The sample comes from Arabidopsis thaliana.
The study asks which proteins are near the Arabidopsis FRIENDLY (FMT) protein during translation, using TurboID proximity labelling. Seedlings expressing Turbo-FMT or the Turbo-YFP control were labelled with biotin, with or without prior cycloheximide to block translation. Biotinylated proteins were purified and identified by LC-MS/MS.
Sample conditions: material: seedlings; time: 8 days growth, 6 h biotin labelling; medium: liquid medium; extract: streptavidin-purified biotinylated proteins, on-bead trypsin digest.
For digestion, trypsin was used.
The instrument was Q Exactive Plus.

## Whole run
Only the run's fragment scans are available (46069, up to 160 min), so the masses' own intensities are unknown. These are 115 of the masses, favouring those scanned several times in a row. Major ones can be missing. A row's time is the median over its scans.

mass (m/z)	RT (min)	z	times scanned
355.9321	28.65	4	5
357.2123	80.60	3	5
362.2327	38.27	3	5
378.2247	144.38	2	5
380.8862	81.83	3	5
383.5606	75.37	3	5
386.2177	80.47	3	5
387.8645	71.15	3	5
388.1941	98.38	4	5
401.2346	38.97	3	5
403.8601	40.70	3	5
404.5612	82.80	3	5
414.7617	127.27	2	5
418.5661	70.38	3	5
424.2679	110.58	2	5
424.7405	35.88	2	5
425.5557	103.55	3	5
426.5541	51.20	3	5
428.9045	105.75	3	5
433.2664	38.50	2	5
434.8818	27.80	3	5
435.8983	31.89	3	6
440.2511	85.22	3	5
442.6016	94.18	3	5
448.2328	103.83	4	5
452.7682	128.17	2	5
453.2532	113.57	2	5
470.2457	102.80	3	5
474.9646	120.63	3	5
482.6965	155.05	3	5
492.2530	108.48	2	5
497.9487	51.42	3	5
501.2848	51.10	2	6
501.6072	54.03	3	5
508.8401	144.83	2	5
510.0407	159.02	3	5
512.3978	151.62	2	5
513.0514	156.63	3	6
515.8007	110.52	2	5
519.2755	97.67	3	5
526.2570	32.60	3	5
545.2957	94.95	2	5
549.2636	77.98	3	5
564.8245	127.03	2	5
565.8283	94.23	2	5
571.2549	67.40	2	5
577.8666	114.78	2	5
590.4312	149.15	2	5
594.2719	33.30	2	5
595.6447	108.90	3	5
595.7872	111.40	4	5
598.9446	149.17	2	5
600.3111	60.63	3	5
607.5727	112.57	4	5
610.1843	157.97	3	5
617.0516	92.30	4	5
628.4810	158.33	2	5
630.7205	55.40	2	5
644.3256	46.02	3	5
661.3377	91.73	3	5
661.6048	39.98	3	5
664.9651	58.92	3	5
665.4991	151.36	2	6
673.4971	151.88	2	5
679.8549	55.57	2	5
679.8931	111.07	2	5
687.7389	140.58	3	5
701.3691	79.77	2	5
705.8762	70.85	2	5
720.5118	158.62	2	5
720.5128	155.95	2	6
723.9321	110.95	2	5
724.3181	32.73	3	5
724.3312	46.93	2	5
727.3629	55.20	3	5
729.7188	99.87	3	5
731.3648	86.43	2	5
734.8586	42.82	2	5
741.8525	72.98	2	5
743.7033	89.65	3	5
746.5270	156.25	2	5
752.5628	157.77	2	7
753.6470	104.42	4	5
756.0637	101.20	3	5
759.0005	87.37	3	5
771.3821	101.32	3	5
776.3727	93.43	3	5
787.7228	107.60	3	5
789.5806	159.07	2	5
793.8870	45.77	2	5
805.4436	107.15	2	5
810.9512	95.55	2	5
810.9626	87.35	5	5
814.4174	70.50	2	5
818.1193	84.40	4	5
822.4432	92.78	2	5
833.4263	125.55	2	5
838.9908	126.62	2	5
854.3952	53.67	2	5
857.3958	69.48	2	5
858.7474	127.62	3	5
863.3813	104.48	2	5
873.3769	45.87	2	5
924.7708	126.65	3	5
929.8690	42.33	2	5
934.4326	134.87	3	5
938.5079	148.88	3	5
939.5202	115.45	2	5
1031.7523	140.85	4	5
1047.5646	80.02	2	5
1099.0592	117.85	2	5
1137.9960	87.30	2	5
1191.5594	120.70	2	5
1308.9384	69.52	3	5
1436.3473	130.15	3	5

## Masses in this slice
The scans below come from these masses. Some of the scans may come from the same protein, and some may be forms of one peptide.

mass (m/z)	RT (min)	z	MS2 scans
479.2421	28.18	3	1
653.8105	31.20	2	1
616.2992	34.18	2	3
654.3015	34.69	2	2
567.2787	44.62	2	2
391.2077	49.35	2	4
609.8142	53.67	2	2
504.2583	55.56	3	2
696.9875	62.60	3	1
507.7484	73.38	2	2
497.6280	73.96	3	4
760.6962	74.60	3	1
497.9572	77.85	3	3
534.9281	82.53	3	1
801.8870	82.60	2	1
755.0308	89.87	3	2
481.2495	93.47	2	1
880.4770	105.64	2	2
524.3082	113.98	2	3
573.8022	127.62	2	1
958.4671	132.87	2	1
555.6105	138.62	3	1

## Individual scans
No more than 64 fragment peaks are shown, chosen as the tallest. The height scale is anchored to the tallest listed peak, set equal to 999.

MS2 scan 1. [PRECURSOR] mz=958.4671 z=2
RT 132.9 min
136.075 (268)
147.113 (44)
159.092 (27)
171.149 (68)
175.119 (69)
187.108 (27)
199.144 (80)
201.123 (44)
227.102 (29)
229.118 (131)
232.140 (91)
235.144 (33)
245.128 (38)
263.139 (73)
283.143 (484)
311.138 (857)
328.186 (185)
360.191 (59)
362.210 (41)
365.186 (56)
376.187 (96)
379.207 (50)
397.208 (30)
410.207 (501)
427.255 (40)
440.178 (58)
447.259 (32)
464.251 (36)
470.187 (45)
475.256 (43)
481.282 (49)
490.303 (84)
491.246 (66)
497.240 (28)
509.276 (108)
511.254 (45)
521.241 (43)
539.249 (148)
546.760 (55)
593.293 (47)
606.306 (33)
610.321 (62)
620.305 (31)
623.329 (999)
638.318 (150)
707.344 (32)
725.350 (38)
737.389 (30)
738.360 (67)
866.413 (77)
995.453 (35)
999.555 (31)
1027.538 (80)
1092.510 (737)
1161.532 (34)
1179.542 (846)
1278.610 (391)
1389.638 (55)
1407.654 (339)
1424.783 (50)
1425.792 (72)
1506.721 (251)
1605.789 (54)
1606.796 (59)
Best match: FYVVEVSPEQDPFFGR (99%)
Annotated peaks: 136.075 Imm-Y, 171.149 internal VV-CO, 175.119 y1, 187.108 internal VS, 199.144 internal VV, 201.123 internal VE-CO, 227.102 internal PE, 229.118 internal VE, 232.140 y2, 235.144 internal YV-CO, 245.128 internal PF, 263.139 internal YV, 283.143 a2, 311.138 b2, 328.186 internal VVE, 362.210 internal YVV, 379.207 y3, 410.207 b3, 427.255 internal VVEV, 470.187 internal PEQD, 481.282 a4, 491.246 internal YVVE, 509.276 b4, 546.760 y9++, 606.306 y5-NH3, 610.321 a5, 620.305 b5-H2O, 623.329 y5, 638.318 b5, 737.389 b6, 738.360 y6, 866.413 y7, 995.453 y8, 1092.510 y9, 1179.542 y10, 1278.610 y11, 1389.638 y12-H2O, 1407.654 y12, 1506.721 y13, 1605.789 y14, 1606.796 y14 M+1

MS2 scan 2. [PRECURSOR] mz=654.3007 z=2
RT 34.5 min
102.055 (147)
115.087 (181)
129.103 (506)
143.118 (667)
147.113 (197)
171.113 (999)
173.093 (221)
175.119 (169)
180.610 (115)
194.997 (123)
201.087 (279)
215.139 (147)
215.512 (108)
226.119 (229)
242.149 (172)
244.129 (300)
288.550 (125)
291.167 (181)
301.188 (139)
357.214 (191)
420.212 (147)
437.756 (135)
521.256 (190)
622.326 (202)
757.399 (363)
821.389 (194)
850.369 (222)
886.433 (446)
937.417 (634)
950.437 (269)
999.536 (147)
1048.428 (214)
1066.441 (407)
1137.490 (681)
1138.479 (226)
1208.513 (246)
Best match: VAAESN[Deamidated]DVTEGSK (95%)
Annotated peaks: 102.055 Imm-E, 129.103 y1-H2O, 143.118 a2, 147.113 y1, 171.113 b2, 173.093 internal AE-CO, 201.087 internal AE, 242.149 b3, 291.167 y3, 420.212 y4, 521.256 y5, 850.369 y8, 937.417 y9, 1048.428 y10-H2O, 1066.441 y10, 1137.490 y11, 1208.513 y12

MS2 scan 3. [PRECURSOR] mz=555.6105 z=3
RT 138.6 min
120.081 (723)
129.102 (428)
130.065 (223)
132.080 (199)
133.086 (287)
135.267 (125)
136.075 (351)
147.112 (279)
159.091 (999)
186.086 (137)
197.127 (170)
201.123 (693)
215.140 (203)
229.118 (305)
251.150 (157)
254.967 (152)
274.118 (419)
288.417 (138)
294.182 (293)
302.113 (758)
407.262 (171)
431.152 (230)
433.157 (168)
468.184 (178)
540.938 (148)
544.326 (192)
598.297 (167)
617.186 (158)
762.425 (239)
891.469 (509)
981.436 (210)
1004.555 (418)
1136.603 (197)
Best match: VEDWMIEFAHLFK (99%)
Annotated peaks: 120.081 Imm-F, 129.102 y1-H2O, 147.112 y1, 159.091 Imm-W, 201.123 a2, 229.118 b2, 251.150 internal HL, 274.118 internal DW-CO, 294.182 y2, 302.113 internal DW, 407.262 y3, 431.152 internal EDW, 544.326 y4, 762.425 y6, 891.469 y7, 1004.555 y8

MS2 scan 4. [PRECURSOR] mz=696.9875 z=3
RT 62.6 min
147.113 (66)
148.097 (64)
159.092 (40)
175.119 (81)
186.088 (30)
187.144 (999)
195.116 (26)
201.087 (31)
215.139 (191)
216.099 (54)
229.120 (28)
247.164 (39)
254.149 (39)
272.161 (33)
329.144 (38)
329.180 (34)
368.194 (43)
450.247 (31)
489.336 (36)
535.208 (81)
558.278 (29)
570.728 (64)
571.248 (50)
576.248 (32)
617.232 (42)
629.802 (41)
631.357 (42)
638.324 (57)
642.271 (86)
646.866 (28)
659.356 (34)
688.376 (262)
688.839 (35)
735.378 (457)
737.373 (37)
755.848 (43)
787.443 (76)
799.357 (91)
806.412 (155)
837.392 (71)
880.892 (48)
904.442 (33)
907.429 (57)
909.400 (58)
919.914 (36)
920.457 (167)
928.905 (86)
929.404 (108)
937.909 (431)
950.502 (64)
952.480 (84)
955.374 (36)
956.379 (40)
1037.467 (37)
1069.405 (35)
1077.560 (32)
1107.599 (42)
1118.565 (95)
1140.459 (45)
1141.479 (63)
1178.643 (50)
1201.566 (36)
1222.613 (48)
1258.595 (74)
Best match: TLGGYSDHGGSHNAPSTFGAR (99%)
Annotated peaks: 175.119 y1, 186.088 internal NA, 187.144 a2, 215.139 b2, 254.149 b3-H2O, 272.161 b3, 329.180 b4, 368.194 y7++, 450.247 y4, 576.248 b12-H2O++, 629.802 y13++, 638.324 y6, 642.271 b13++, 735.378 y7, 755.848 y15++, 799.357 y16++, 806.412 y8, 880.892 y17++, 909.400 y18++, 920.457 y9, 928.905 y19-H2O++, 929.404 y19-NH3++, 937.909 y19++, 1201.566 y12, 1258.595 y13

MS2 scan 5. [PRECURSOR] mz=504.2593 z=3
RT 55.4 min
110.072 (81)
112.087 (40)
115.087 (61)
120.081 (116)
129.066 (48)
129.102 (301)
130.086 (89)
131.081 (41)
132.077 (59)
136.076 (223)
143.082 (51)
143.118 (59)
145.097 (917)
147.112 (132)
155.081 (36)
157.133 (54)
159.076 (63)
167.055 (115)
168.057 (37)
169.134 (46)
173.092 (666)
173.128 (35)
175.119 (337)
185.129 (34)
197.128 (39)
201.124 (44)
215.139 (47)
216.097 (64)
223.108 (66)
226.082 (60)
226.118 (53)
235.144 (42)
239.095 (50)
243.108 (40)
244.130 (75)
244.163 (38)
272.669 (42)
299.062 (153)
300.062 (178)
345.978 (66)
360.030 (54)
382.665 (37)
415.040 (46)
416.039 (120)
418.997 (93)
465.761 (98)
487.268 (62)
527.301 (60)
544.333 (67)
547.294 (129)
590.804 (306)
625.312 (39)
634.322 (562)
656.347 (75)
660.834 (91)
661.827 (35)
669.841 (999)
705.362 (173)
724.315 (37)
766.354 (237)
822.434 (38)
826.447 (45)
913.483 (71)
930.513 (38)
Best match: TAASSYSGIEGGVRR (99%)
Annotated peaks: 112.087 Imm-R-NH3, 115.087 internal AA-CO, 131.081 internal AS-CO, 136.076 Imm-Y, 143.082 internal AA, 145.097 a2, 155.081 b2-H2O, 159.076 internal AS, 173.092 b2, 175.119 y1, 226.118 b3-H2O, 244.130 b3, 244.163 y4++, 272.669 y5++, 465.761 y9++, 527.301 y5-NH3, 544.333 y5, 547.294 y10++, 590.804 y11++, 625.312 y12-H2O++, 634.322 y12++, 656.347 y6-NH3, 660.834 y13-H2O++, 669.841 y13++, 705.362 y14++, 826.447 y8-NH3, 913.483 y9-NH3, 930.513 y9

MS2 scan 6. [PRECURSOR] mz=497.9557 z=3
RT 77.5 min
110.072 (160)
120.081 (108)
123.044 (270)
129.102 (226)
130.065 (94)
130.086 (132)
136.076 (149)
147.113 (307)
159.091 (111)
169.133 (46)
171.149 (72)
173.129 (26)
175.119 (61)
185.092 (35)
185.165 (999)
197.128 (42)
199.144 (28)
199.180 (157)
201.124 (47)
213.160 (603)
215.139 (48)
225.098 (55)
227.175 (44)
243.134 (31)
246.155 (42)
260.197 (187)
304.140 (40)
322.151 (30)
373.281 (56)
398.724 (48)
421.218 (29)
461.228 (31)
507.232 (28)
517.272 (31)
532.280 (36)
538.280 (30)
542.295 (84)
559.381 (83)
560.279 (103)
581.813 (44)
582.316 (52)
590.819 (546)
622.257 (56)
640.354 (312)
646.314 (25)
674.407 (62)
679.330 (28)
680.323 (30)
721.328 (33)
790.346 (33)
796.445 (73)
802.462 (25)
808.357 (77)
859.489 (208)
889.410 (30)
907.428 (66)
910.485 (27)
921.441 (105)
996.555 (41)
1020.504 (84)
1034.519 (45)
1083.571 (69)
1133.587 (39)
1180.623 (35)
Best match: LVVPSHGQN[Deamidated]SVLLK (99%)
Annotated peaks: 110.072 Imm-H, 129.102 y1-H2O, 130.086 y1-NH3, 147.113 y1, 169.133 internal VP-CO, 171.149 internal VV-CO, 185.092 internal PS, 185.165 a2, 197.128 internal VP, 199.144 internal VV, 199.180 internal LL-CO, 213.160 b2, 225.098 internal SH, 227.175 internal LL, 260.197 y2, 304.140 internal PSH-H2O, 322.151 internal PSH, 373.281 y3, 421.218 internal VPSH, 507.232 internal PSHGQ, 542.295 y10++, 559.381 y5, 581.813 y11-H2O++, 582.316 y11-H2O++ M+1, 590.819 y11++, 622.257 internal PSHGQN[Deamidated], 640.354 y12++, 674.407 y6, 802.462 y7, 859.489 y8, 996.555 y9, 1020.504 b10, 1083.571 y10, 1180.623 y11

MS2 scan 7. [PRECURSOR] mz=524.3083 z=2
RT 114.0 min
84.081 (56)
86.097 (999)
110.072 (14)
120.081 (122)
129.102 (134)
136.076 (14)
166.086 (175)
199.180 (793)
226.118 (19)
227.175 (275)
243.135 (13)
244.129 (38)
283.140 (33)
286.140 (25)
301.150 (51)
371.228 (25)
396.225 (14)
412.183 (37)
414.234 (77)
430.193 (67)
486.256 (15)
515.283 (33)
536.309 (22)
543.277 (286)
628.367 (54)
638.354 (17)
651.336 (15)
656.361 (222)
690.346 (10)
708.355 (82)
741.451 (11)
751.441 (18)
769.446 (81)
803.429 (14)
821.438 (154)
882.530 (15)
Best match: not identified

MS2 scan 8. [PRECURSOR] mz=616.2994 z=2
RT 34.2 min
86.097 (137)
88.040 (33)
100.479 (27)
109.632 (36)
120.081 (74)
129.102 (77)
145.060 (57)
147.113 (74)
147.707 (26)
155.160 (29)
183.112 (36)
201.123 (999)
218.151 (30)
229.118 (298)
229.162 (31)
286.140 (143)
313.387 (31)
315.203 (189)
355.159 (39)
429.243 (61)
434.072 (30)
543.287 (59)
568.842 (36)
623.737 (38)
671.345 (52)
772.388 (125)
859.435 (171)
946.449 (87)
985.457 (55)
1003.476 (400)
Best match: DLGSSTQNNPAK (99%)
Annotated peaks: 86.097 Imm-L/I, 88.040 a1, 129.102 y1-H2O, 145.060 internal GS, 147.113 y1, 201.123 a2, 218.151 y2, 229.118 b2, 286.140 b3, 315.203 y3, 355.159 b4-H2O, 429.243 y4, 543.287 y5, 671.345 y6, 772.388 y7, 859.435 y8, 946.449 y9, 985.457 y10-H2O, 1003.476 y10

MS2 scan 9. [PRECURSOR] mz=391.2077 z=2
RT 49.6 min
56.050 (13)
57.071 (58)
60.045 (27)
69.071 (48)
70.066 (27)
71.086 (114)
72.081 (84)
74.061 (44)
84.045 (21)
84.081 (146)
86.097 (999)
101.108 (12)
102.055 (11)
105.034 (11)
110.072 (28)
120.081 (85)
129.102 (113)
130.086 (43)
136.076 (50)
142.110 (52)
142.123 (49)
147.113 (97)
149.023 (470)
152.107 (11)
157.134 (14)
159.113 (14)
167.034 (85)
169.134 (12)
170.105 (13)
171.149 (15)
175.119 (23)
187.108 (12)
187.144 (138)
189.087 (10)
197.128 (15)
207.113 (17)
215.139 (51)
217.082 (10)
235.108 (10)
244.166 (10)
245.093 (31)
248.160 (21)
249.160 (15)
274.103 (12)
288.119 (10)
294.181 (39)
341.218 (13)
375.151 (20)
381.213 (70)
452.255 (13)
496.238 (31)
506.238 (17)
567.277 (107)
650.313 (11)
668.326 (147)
Best match: ITADSFK (99%)
Annotated peaks: 60.045 Imm-S, 74.061 Imm-T, 84.081 Imm-K-NH3, 86.097 Imm-L/I, 101.108 Imm-K, 120.081 Imm-F, 129.102 y1-H2O, 130.086 y1-NH3, 147.113 y1, 187.144 a2, 197.128 b2-H2O, 207.113 internal SF-CO, 215.139 b2, 235.108 internal SF, 274.103 internal ADS, 288.119 internal TAD, 294.181 y2, 375.151 internal TADS, 381.213 y3, 496.238 y4, 567.277 y5, 650.313 y6-H2O, 668.326 y6

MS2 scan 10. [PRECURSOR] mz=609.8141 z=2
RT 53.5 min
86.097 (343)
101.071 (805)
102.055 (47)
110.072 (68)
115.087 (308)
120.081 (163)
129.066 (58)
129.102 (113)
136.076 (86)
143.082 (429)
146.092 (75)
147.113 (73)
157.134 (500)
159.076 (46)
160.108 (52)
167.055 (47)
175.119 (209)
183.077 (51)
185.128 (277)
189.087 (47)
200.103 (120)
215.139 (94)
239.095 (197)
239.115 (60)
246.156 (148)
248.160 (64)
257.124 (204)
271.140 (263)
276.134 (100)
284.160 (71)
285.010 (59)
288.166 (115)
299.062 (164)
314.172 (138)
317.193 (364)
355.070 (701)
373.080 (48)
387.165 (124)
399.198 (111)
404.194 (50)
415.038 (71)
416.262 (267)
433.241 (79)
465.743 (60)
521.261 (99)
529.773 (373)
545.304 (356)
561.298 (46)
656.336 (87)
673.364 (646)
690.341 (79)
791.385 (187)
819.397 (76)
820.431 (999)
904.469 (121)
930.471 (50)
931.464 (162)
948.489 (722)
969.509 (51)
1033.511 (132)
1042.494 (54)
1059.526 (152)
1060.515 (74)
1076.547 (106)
Best match: AAQQFQEVAAR (99%)
Annotated peaks: 101.071 Imm-Q, 102.055 Imm-E, 115.087 a2, 120.081 Imm-F, 143.082 b2, 175.119 y1, 200.103 internal AQ, 246.156 y2, 257.124 internal QQ, 271.140 b3, 276.134 internal QF, 317.193 y3, 399.198 b4, 404.194 internal QQF, 416.262 y4, 465.743 y8-H2O++, 529.773 y9-H2O++, 545.304 y5, 656.336 y6-NH3, 673.364 y6, 820.431 y7, 930.471 y8-H2O, 931.464 y8-NH3, 948.489 y8, 1059.526 y9-NH3, 1076.547 y9
Further peaks fit a co-eluting peptide: AIELTEQANTK [z=2] - 147.113 y1, 185.128 b2, 248.160 y2, 314.172 b3, 433.241 y4, 561.298 y5, 690.341 y6, 791.385 y7, 904.469 y8, 1033.511 y9

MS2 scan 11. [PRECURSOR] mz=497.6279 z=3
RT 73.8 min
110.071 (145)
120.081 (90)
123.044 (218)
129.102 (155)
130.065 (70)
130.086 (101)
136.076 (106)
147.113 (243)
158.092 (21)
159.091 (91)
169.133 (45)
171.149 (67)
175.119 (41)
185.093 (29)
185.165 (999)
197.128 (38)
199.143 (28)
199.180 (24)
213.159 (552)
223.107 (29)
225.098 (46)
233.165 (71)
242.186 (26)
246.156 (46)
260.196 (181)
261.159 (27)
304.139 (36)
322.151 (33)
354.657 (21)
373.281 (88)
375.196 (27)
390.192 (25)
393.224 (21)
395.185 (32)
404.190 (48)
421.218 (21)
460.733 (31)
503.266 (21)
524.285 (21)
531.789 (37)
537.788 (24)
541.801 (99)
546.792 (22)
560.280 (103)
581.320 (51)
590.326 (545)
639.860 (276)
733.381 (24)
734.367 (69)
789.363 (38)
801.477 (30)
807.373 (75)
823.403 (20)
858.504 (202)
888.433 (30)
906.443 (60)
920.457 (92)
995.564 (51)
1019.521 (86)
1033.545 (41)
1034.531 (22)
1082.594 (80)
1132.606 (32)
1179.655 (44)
Compared with scan 6, the neutral mass is about 0.98 Da lighter. Shared peaks include that scan's b2, y1, y2 and y3. Shifted by that mass: scan 6's b10 to 1019.521, y7 to 801.477, y8 to 858.504, y9 to 995.564, y10 to 1082.594.
Best match: LVVPSHGQNSVLLK (99%)
Annotated peaks: 110.071 Imm-H, 129.102 y1-H2O, 130.086 y1-NH3, 147.113 y1, 169.133 internal VP-CO, 171.149 internal VV-CO, 185.093 internal PS, 185.165 a2, 197.128 internal VP, 199.143 internal VV, 213.159 b2, 225.098 internal SH, 242.186 y2-H2O, 260.196 y2, 304.139 internal PSH-H2O, 322.151 internal PSH, 373.281 y3, 421.218 internal VPSH, 541.801 y10++, 581.320 y11-H2O++, 590.326 y11++, 639.860 y12++, 801.477 y7, 858.504 y8, 995.564 y9, 1019.521 b10, 1082.594 y10, 1179.655 y11

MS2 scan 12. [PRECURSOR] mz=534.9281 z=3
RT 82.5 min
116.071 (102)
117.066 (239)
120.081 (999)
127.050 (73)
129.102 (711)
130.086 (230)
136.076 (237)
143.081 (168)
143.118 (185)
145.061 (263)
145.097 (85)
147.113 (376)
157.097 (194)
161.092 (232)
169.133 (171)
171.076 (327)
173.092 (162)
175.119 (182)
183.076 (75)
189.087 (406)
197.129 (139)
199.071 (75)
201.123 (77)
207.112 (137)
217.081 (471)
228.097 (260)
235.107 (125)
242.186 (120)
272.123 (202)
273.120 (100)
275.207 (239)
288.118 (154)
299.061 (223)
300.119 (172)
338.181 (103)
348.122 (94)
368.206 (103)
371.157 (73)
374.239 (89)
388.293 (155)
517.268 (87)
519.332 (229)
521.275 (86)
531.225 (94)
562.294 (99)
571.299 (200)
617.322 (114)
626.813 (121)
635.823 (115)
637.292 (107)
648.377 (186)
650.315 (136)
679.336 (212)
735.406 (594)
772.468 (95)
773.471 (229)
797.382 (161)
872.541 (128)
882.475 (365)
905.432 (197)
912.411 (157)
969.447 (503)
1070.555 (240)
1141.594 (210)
Best match: GSTSEATSFSEMLKK (99%)
Annotated peaks: 117.066 a2, 120.081 Imm-F, 127.050 b2-H2O, 129.102 y1-H2O, 130.086 y1-NH3, 145.061 b2, 145.097 internal AT-CO, 147.113 y1, 161.092 internal ST-CO, 171.076 internal ST-H2O, 173.092 internal AT, 189.087 internal ST, 199.071 internal SE-H2O, 207.112 internal SF-CO, 217.081 internal SE, 228.097 b3-H2O, 235.107 internal SF, 242.186 internal LK, 275.207 y2, 288.118 internal SEA, 348.122 internal SEM, 368.206 y6++, 388.293 y3, 519.332 y4, 562.294 y10-H2O++, 571.299 y10++, 626.813 y11-H2O++, 635.823 y11++, 648.377 y5, 679.336 y12++, 735.406 y6, 882.475 y7, 1070.555 y9, 1141.594 y10

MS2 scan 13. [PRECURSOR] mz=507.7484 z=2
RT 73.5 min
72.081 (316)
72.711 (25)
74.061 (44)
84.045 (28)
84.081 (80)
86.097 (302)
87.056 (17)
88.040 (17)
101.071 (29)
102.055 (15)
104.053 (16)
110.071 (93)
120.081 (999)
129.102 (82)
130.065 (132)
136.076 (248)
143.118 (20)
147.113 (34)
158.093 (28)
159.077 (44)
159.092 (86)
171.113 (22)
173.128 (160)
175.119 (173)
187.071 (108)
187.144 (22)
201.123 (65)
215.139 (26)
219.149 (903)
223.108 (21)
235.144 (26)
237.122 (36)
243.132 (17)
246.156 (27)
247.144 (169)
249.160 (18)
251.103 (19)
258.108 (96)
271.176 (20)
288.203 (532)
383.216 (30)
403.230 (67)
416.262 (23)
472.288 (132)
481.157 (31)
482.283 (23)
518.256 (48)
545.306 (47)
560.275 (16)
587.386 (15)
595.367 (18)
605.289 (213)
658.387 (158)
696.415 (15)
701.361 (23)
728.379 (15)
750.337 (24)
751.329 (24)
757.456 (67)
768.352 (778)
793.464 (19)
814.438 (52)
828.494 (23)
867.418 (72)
Best match: FVYSDDIR (99%)
Annotated peaks: 72.081 Imm-V, 86.097 Imm-L/I, 88.040 Imm-D, 120.081 Imm-F, 136.076 Imm-Y, 158.093 y1-NH3, 175.119 y1, 219.149 a2, 223.108 internal YS-CO, 247.144 b2, 251.103 internal YS, 271.176 y2-NH3, 288.203 y2, 403.230 y3, 481.157 internal YSDD, 518.256 y4, 605.289 y5, 750.337 y6-H2O, 751.329 y6-NH3, 768.352 y6, 867.418 y7

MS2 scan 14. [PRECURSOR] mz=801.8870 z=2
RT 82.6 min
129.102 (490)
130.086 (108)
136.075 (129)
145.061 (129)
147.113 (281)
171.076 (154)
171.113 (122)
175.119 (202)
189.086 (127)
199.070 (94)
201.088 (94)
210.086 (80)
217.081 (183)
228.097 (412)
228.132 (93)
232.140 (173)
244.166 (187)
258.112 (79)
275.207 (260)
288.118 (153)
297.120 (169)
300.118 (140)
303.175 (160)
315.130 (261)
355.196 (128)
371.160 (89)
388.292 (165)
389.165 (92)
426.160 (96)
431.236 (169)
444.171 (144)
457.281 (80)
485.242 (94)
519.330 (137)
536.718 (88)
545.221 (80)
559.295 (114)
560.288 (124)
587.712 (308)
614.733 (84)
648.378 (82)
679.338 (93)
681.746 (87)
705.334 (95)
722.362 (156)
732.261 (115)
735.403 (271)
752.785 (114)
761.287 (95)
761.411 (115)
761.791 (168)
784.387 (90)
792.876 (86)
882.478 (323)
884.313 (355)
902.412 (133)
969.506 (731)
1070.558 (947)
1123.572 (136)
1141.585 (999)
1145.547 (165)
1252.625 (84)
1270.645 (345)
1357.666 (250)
The same neutral mass as scan 12, in a different charge state and at about the same time. Recurring here: that scan's y3, y4, y5, y6, y7, y9, y10 and y12++.
Best match: GSTSEATSFSEMLKK (99%)
Annotated peaks: 129.102 y1-H2O, 130.086 y1-NH3, 145.061 b2, 147.113 y1, 171.076 internal ST-H2O, 189.086 internal ST, 199.070 internal SE-H2O, 201.088 internal EA, 217.081 internal SE, 228.097 b3-H2O, 275.207 y2, 288.118 internal SEA, 315.130 b4-H2O, 388.292 y3, 389.165 internal TSEA, 444.171 b5-H2O, 519.330 y4, 648.378 y5, 679.338 y12++, 735.403 y6, 792.876 precursor-H2O++, 882.478 y7, 969.506 y8, 1070.558 y9, 1123.572 y10-H2O, 1141.585 y10, 1252.625 y11-H2O, 1270.645 y11, 1357.666 y12

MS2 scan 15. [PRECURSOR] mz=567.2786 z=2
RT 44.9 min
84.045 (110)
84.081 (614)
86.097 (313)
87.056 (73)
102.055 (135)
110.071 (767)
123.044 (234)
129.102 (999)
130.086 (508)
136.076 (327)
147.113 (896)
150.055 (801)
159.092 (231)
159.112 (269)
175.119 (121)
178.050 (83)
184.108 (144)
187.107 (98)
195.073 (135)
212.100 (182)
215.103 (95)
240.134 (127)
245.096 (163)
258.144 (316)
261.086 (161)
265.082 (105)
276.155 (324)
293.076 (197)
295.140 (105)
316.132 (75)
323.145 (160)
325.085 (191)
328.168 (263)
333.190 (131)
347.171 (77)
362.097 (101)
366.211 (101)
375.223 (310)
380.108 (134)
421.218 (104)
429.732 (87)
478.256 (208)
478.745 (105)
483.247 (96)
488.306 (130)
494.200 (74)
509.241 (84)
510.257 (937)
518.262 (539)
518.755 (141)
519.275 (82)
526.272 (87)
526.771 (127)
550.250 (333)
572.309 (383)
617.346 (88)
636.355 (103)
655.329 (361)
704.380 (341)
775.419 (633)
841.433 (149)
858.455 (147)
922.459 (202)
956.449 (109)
Best match: NPM[Oxidation]ASEIVEK (99%)
Annotated peaks: 84.045 Imm-E-H2O, 84.081 Imm-K-NH3, 86.097 Imm-L/I, 87.056 a1, 102.055 Imm-E, 129.102 y1-H2O, 130.086 y1-NH3, 147.113 y1, 184.108 a2, 195.073 b2-NH3, 212.100 b2, 258.144 y2-H2O, 276.155 y2, 295.140 b3-CH4SO, 316.132 internal PM[Oxidation]A, 375.223 y3, 478.256 y9-CH4SO++, 488.306 y4, 510.257 y9++, 617.346 y5, 704.380 y6, 775.419 y7, 858.455 y8-CH4SO, 922.459 y8

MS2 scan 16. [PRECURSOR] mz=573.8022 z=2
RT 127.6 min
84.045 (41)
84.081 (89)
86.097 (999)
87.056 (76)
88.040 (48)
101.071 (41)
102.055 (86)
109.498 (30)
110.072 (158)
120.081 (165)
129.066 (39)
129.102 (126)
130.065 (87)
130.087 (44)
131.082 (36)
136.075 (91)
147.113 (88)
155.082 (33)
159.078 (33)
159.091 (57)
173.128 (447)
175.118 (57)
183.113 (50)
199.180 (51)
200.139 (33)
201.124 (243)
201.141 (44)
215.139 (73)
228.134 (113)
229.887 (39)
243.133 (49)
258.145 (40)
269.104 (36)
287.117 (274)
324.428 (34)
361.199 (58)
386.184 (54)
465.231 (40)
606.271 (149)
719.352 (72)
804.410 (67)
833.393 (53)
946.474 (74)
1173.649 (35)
Best match: SLLNLGYVHM (99%)
Annotated peaks: 86.097 Imm-L/I, 87.056 Imm-N, 110.072 Imm-H, 136.075 Imm-Y, 173.128 a2, 183.113 b2-H2O, 200.139 internal LN-CO, 201.124 b2, 228.134 internal LN, 269.104 y2-H2O, 287.117 y2, 386.184 y3, 465.231 y8-NH3++, 606.271 y5, 719.352 y6, 833.393 y7, 946.474 y8

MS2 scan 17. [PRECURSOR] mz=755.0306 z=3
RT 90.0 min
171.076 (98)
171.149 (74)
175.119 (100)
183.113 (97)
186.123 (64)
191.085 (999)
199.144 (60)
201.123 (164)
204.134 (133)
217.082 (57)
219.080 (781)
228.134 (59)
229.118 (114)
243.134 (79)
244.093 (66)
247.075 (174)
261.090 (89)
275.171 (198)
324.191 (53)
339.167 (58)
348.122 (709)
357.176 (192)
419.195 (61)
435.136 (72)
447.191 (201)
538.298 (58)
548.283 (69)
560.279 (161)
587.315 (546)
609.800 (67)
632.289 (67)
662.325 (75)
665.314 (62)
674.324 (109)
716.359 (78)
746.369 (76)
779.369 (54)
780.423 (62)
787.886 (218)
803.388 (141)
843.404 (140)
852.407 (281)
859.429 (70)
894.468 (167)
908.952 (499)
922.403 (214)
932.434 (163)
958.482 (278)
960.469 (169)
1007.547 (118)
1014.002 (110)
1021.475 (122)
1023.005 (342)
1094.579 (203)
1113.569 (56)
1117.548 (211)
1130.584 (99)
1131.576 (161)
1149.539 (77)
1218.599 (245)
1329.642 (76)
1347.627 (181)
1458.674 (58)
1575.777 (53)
Best match: SMEVLENLETGKESEPSQAGK (99%)
Annotated peaks: 186.123 y2-H2O, 191.085 a2, 201.123 internal EV-CO, 204.134 y2, 217.082 internal ES, 219.080 b2, 228.134 internal NL, 229.118 internal EV, 243.134 internal LE, 244.093 internal EN, 261.090 internal ME, 275.171 y3, 339.167 internal LEN-H2O, 348.122 b3, 357.176 internal LEN, 419.195 a4, 447.191 b4, 560.279 b5, 587.315 y6, 609.800 y12++, 665.314 y13-H2O++, 674.324 y13++, 716.359 y7, 779.369 y15-NH3++, 787.886 y15++, 803.388 y8, 843.404 y16-H2O++, 852.407 y16++, 908.952 y17++, 932.434 y9, 958.482 y18++, 1014.002 y19-H2O++, 1021.475 b19-H2O++, 1023.005 y19++, 1117.548 y11, 1218.599 y12, 1347.627 y13

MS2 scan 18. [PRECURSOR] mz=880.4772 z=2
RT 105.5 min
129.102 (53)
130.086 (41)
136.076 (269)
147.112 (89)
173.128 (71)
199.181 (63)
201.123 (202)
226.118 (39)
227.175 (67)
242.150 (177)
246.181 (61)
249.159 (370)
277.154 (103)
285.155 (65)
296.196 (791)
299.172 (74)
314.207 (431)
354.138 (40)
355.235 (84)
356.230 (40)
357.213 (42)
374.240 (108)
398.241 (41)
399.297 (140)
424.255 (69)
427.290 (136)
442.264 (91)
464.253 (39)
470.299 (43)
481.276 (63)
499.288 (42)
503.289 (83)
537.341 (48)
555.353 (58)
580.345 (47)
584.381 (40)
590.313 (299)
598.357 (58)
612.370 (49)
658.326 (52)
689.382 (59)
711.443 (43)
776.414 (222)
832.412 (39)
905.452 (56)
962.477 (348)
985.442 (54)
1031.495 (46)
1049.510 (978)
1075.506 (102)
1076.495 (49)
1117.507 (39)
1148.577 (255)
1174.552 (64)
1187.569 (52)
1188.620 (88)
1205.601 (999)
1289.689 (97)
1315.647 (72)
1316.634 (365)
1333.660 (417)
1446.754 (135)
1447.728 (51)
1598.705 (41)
Best match: LSLLQGVSGESVSEQVK (99%)
Annotated peaks: 129.102 y1-H2O, 130.086 y1-NH3, 147.112 y1, 173.128 a2, 199.181 internal LL-CO, 201.123 b2, 227.175 internal LL, 242.150 internal LQ, 246.181 y2, 285.155 internal QGV, 296.196 b3-H2O, 299.172 internal LQG, 314.207 b3, 355.235 internal LLQ, 356.230 y3-H2O, 357.213 y3-NH3, 374.240 y3, 398.241 internal LQGV, 399.297 a4, 427.290 b4, 442.264 internal SLLQ, 537.341 b5-H2O, 555.353 b5, 590.313 y5, 612.370 b6, 658.326 y13-H2O++, 689.382 y6, 711.443 b7, 776.414 y7, 905.452 y8, 962.477 y9, 1031.495 y10-H2O, 1049.510 y10, 1148.577 y11, 1205.601 y12, 1315.647 y13-H2O, 1316.634 y13-NH3, 1333.660 y13, 1446.754 y14

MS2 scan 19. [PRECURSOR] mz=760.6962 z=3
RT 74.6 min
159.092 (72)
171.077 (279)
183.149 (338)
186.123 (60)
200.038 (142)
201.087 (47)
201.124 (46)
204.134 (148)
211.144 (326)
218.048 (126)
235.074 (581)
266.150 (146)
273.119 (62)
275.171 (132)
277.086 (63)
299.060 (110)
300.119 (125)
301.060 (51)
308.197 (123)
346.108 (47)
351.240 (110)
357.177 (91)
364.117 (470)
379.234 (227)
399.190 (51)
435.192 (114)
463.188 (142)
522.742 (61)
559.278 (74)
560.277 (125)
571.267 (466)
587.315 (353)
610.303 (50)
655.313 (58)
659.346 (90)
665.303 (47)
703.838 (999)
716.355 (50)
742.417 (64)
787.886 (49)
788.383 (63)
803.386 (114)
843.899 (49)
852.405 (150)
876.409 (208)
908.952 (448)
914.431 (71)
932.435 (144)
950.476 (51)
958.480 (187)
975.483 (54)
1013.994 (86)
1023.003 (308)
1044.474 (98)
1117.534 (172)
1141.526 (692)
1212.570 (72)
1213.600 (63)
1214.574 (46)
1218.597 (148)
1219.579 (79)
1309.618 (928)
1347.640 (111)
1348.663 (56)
Best match: SM[Oxidation]EVLENLETGKESEPSQAGK with an M+1 precursor (99%)
Annotated peaks: 171.077 b2-CH4SO, 186.123 y2-H2O, 204.134 y2, 235.074 b2, 275.171 y3, 300.119 b3-CH4SO, 346.108 b3-H2O, 357.177 internal LEN, 364.117 b3, 399.190 b4-CH4SO, 435.192 a4, 463.188 b4, 559.278 y11++, 587.315 y6, 716.355 y7, 787.886 y15++, 788.383 y15++ M+1, 803.386 y8, 843.899 y16-NH3++, 852.405 y16++, 908.952 y17++, 914.431 b8-H2O, 932.435 b8, 958.480 y18++, 1013.994 y19-H2O++, 1023.003 y19++, 1117.534 y11, 1218.597 y12, 1347.640 b12

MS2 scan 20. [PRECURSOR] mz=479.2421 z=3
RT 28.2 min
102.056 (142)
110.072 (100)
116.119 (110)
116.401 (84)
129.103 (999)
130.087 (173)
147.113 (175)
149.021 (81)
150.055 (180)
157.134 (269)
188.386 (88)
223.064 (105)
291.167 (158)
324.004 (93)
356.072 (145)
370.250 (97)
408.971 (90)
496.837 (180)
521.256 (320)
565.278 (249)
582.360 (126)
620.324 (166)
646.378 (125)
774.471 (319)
Best match: KVAAESNDVTEGSK with an M+1 precursor (90%)
Annotated peaks: 102.056 Imm-E, 129.103 y1-H2O, 130.087 y1-NH3, 147.113 y1, 291.167 y3, 370.250 b4, 521.256 y5, 620.324 y6

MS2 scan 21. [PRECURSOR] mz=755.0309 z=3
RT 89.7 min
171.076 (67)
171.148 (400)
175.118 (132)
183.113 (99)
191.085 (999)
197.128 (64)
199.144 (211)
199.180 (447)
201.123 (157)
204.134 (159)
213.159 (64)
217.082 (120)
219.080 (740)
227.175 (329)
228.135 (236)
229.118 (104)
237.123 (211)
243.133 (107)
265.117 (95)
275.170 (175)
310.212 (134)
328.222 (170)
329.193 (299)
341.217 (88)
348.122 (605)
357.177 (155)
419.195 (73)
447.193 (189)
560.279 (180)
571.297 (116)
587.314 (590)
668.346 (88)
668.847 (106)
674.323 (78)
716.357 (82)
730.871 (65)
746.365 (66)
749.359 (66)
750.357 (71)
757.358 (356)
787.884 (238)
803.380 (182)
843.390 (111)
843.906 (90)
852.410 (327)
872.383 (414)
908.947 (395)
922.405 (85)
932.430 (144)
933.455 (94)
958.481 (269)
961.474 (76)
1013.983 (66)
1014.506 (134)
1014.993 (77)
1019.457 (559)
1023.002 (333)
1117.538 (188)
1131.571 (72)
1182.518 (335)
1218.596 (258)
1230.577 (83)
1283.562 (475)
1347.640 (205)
The same precursor as scan 17 and at about the same time. The peaks in common include scan 17's y12, y13, y13++, y15++, y16++, y17++, y18++ and y19++.
Best match: SMEVLENLETGKESEPSQAGK (99%)
Annotated peaks: 191.085 a2, 201.123 internal EV-CO, 204.134 y2, 213.159 internal VL, 217.082 internal ES, 219.080 b2, 228.135 internal NL, 229.118 internal EV, 237.123 y5-NH3++, 243.133 internal LE, 275.170 y3, 348.122 b3, 357.177 internal LEN, 419.195 a4, 447.193 b4, 560.279 b5, 587.314 y6, 674.323 y13++, 716.357 y7, 730.871 y14++, 749.359 precursor-NH3+++, 787.884 y15++, 803.380 y8, 843.390 y16-H2O++, 852.410 y16++, 908.947 y17++, 922.405 b17-NH3++, 932.430 y9, 958.481 y18++, 1023.002 y19++, 1117.538 y11, 1218.596 y12, 1347.640 y13

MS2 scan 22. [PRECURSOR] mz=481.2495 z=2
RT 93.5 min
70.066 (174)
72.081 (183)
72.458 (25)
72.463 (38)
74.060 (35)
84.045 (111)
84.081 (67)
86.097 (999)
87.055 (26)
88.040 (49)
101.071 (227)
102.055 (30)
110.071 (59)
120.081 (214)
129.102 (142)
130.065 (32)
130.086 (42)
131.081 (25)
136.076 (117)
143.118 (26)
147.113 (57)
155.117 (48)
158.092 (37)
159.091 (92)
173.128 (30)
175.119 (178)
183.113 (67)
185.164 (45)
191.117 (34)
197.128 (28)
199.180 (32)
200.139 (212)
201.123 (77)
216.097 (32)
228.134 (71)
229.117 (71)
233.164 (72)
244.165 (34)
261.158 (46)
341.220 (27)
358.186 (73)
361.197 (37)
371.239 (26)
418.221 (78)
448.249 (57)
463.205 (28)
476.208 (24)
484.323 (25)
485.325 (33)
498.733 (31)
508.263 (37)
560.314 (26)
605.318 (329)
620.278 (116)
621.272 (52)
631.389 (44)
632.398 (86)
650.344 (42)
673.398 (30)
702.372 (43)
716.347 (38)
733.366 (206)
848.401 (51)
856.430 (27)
Best match: LDQPFWR (99%)
Annotated peaks: 70.066 Imm-P, 84.045 Imm-Q-NH3, 86.097 Imm-L/I, 88.040 Imm-D, 101.071 Imm-Q, 120.081 Imm-F, 158.092 y1-NH3, 159.091 Imm-W, 175.119 y1, 201.123 a2, 229.117 b2, 361.197 y2, 508.263 y3, 605.318 y4, 716.347 y5-NH3, 733.366 y5, 848.401 y6

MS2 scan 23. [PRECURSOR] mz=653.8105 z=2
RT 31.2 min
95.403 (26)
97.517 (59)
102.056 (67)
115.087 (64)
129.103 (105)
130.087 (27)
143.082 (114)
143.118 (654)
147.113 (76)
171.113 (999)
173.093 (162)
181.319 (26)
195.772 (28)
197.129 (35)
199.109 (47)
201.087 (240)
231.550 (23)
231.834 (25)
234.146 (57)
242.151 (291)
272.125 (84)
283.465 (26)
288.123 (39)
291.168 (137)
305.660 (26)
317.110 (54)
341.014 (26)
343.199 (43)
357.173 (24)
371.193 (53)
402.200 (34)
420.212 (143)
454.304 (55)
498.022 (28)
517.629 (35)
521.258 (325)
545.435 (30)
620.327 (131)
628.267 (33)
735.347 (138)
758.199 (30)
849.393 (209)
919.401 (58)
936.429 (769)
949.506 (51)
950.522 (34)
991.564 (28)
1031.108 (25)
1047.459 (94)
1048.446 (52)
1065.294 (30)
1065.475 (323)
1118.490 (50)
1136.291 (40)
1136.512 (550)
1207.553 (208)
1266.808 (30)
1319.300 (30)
Relative to scan 2, this peptide measures about 0.98 Da lighter. Shared peaks include that scan's b2, b3, y1, y3, y4 and y5. Shifted by that mass: that scan's y8 to 849.393, y9 to 936.429, y10 to 1065.475, y11 to 1136.512, y12 to 1207.553.
Best match: VAAESNDVTEGSK (99%)
Annotated peaks: 102.056 Imm-E, 115.087 internal AA-CO, 129.103 y1-H2O, 130.087 y1-NH3, 143.082 internal AA, 143.118 a2, 147.113 y1, 171.113 b2, 173.093 internal AE-CO, 201.087 internal AE, 234.146 y2, 242.151 b3, 272.125 internal AAE, 291.168 y3, 317.110 internal SND, 343.199 a4, 371.193 b4, 402.200 y4-H2O, 420.212 y4, 521.258 y5, 620.327 y6, 735.347 y7, 849.393 y8, 919.401 y9-NH3, 936.429 y9, 1047.459 y10-H2O, 1048.446 y10-NH3, 1065.475 y10, 1118.490 y11-H2O, 1136.512 y11, 1207.553 y12

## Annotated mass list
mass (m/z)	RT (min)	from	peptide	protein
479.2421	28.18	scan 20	KVAAESNDVTEGSK with an M+1 precursor	GYF domain-containing protein (F4I983)
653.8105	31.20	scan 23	VAAESNDVTEGSK	GYF domain-containing protein (F4I983)
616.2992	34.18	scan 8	DLGSSTQNNPAK	PHOX3
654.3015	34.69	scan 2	VAAESN[Deamidated]DVTEGSK	GYF domain-containing protein (F4I983)
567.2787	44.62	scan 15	NPM[Oxidation]ASEIVEK	PHOX3
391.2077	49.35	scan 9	ITADSFK	PHOX3
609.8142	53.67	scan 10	AAQQFQEVAAR	PHOX3
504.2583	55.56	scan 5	TAASSYSGIEGGVRR	GYF domain-containing protein (F4I983)
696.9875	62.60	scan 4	TLGGYSDHGGSHNAPSTFGAR	GYF domain-containing protein (F4I983)
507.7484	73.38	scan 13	FVYSDDIR	PHOX3
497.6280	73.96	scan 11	LVVPSHGQNSVLLK	GYF domain-containing protein (F4I983)
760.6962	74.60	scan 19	SM[Oxidation]EVLENLETGKESEPSQAGK with an M+1 precursor	PHOX3
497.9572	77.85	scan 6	LVVPSHGQN[Deamidated]SVLLK	GYF domain-containing protein (F4I983)
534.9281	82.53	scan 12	GSTSEATSFSEMLKK	GYF domain-containing protein (F4I983)
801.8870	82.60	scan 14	GSTSEATSFSEMLKK	GYF domain-containing protein (F4I983)
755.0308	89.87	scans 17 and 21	SMEVLENLETGKESEPSQAGK	PHOX3
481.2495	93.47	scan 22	LDQPFWR	PHOX3
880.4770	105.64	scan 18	LSLLQGVSGESVSEQVK	PHOX3
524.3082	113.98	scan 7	unlabelled	-
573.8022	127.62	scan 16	SLLNLGYVHM	PHOX3
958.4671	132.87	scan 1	FYVVEVSPEQDPFFGR	PHOX3
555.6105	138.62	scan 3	VEDWMIEFAHLFK	PHOX3

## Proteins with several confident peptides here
- Scans 1, 3, 8, 9, 10, 13, 15, 16, 17, 18, 19, 21 and 22: 11 peptides of Protein PHOX3 (PHOX3, F4K487). These scans cover residues 233-242, 364-371, 433-448, 457-463, 474-486, 527-547, 554-570, 648-668, 677-688 and 715-721 of its 809 residues.
- Scans 2, 4, 5, 6, 11, 12, 14, 20 and 23: 6 peptides of GYF domain-containing protein (At1g24300, F4I983). These scans cover residues 1216-1236, 1363-1376, 1401-1415, 1424-1438 and 1444-1457 of its 1495 residues.